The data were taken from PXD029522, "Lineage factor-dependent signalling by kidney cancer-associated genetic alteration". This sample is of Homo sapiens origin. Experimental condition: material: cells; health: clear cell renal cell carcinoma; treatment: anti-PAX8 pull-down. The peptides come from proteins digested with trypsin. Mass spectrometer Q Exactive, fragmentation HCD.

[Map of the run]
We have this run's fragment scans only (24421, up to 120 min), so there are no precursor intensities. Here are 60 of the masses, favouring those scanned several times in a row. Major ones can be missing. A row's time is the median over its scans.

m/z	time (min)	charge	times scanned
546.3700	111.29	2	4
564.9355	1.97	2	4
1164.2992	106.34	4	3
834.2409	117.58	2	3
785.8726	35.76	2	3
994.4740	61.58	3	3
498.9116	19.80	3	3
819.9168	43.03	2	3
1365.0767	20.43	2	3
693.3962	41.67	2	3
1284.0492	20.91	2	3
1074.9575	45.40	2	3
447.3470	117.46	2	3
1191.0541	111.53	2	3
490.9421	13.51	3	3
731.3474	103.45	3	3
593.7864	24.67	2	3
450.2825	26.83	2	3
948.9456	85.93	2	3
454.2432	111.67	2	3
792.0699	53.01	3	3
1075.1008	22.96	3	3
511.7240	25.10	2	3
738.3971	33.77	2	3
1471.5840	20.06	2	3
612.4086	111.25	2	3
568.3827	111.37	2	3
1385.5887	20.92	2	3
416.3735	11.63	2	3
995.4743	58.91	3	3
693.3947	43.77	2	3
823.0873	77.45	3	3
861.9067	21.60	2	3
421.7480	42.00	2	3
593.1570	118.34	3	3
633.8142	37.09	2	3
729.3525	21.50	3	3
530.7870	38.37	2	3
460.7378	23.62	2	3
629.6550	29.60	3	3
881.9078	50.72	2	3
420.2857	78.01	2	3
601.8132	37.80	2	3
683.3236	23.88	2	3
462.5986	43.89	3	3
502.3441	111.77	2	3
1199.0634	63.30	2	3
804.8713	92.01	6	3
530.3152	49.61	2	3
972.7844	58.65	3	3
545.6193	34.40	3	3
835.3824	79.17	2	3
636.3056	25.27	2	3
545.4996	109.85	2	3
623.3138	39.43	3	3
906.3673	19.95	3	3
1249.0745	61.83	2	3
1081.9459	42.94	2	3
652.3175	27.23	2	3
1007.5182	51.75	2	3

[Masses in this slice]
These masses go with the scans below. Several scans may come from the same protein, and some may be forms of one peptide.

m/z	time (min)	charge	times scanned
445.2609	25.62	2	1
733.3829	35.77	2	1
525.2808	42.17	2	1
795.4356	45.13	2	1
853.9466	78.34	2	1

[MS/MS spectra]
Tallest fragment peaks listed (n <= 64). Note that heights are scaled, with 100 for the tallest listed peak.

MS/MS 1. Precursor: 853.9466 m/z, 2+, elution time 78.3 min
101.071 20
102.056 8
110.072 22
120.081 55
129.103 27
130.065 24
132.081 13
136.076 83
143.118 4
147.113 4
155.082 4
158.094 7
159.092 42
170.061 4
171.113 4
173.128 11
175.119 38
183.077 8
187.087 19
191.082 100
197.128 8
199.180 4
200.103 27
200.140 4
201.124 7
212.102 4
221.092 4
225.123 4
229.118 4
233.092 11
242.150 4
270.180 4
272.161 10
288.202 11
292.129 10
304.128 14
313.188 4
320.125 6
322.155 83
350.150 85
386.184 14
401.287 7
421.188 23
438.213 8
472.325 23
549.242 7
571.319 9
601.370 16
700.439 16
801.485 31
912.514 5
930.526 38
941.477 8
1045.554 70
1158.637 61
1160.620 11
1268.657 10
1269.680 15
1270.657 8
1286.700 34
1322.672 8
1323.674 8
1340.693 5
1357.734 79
Candidate: YWAQLDETVEALLR [confident, 99%]
Fragment matches: Q immonium 101.071, E immonium 102.056, Y immonium 136.076, y1-NH3+ 158.094, W immonium 159.092, internal TV-CO 173.128, y1+ 175.119, internal AQ 200.103, internal TV 201.124, internal LD 229.118, internal QL 242.150, y2+ 288.202, internal AQL 313.188, a2+ 322.155, b2+ 350.150, internal WAQ 386.184, y3+ 401.287, b3+ 421.188, y4+ 472.325, b4+ 549.242, y5+ 601.370, y6+ 700.439, y7+ 801.485, y8-H2O+ 912.514, y8+ 930.526, y9+ 1045.554, y10+ 1158.637, y11-NH3+ 1269.680, y11+ 1286.700, y12+ 1357.734

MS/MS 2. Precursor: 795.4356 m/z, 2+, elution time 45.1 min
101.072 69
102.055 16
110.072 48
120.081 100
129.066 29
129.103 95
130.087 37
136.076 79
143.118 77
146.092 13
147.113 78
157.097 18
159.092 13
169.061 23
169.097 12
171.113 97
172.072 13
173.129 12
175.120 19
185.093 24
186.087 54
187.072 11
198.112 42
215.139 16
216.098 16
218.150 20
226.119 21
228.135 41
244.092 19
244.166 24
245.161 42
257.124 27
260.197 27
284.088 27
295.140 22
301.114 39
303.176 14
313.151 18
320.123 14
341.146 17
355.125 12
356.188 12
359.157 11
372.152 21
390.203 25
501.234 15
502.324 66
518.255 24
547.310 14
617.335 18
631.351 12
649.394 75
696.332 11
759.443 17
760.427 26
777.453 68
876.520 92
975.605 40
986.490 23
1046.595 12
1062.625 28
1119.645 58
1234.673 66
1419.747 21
Candidate: VAGQDGSVVQFK[Glutaryl]IK [fairly confident, 90%]
Fragment matches: Q immonium 101.072, F immonium 120.081, internal AG 129.066, y1-H2O+ 129.103, y1-NH3+ 130.087, a2+ 143.118, y1+ 147.113, b2+ 171.113, internal GQ 186.087, internal QD-CO 216.098, b3+ 228.135, internal QD 244.092, internal AGQ 257.124, y2+ 260.197, internal GQD 301.114, internal DGSV 359.157, internal AGQD 372.152, internal FK[Glutaryl] 390.203, y3+ 502.324, internal VQFK[Glutaryl] 617.335, y4+ 649.394, b8-H2O+ 696.332, y5-NH3+ 760.427, y5+ 777.453, y6+ 876.520, y8+ 1062.625, y9+ 1119.645, y10+ 1234.673, y12+ 1419.747

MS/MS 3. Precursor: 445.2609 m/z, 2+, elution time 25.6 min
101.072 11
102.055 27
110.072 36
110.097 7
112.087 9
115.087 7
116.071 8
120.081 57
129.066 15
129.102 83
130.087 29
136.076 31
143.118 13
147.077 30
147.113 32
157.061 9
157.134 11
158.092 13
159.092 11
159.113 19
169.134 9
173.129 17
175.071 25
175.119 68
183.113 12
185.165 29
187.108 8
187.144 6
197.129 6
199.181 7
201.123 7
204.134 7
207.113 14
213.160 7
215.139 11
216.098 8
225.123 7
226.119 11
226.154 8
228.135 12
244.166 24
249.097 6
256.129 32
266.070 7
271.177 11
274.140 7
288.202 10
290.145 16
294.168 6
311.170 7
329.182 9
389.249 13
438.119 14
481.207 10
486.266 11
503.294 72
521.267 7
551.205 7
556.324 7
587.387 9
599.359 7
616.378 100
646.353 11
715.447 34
Candidate: SSVINTLR [confident, 99%]
Fragment matches: R-NH3 immonium 112.087, a2+ 147.077, b2-H2O+ 157.061, y1-NH3+ 158.092, b2+ 175.071, y1+ 175.119, b3-H2O+ 256.129, y2-NH3+ 271.177, b3+ 274.140, y2+ 288.202, internal INT-H2O 311.170, internal INT 329.182, y3+ 389.249, y4-NH3+ 486.266, y4+ 503.294, y5+ 616.378, y6+ 715.447

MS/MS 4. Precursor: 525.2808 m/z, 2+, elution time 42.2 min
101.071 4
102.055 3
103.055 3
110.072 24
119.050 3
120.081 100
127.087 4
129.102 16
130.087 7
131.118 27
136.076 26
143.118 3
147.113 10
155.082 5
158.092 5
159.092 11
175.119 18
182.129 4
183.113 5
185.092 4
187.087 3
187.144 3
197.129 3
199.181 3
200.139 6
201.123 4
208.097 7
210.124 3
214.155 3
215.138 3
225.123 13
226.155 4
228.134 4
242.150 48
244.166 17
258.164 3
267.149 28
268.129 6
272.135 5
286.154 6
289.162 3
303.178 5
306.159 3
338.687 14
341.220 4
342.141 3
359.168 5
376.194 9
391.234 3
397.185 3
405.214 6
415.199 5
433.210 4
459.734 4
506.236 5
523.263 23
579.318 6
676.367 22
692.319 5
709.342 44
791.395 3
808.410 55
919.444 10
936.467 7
Candidate: IQVWFSNR [confident, 99%]
Fragment matches: Q immonium 101.071, F immonium 120.081, y1-NH3+ 158.092, W immonium 159.092, y1+ 175.119, internal QV-CO 200.139, a2+ 214.155, b2-NH3+ 225.123, internal QV 228.134, b2+ 242.150, y2-NH3+ 272.135, internal VW 286.154, y2+ 289.162, b3+ 341.220, y3-NH3+ 359.168, y3+ 376.194, y7-H2O++ 459.734, y4-NH3+ 506.236, y4+ 523.263, y5-NH3+ 692.319, y5+ 709.342, y6+ 808.410, y7-NH3+ 919.444, y7+ 936.467

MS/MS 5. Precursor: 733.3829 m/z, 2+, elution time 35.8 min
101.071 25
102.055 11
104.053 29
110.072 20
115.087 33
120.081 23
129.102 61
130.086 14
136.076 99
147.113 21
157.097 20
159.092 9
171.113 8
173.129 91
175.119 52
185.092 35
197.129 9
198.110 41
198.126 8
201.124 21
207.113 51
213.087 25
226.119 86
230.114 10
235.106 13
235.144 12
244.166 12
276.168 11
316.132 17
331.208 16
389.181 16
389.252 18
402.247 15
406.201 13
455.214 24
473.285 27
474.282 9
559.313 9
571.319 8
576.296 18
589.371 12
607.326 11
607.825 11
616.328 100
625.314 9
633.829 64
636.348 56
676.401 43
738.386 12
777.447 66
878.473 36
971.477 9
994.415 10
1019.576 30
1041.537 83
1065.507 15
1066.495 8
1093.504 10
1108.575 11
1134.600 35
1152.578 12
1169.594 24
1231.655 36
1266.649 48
Candidate: YAPDK[Glutaryl]TSTVLTR [fairly confident, 90%]
Fragment matches: Y immonium 136.076, y1+ 175.119, a2+ 207.113, b2+ 235.106, y2+ 276.168, y3+ 389.252, internal PDK[Glutaryl] 455.214, y5+ 589.371, y10-H2O++ 607.326, y10-H2O++ isotope 607.825, y10++ 616.328, y6+ 676.401, y7+ 777.447, y8+ 1019.576, y9+ 1134.600, y10+ 1231.655

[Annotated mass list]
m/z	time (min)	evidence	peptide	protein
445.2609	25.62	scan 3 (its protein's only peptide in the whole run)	SSVINTLR	GNL2 (rests on one peptide)
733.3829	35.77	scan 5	YAPDK[Glutaryl]TSTVLTR	PDLIM7
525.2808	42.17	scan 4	IQVWFSNR	PAX6
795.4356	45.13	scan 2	VAGQDGSVVQFK[Glutaryl]IK	SUMO3 (or a close relative)
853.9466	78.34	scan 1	YWAQLDETVEALLR	RNF40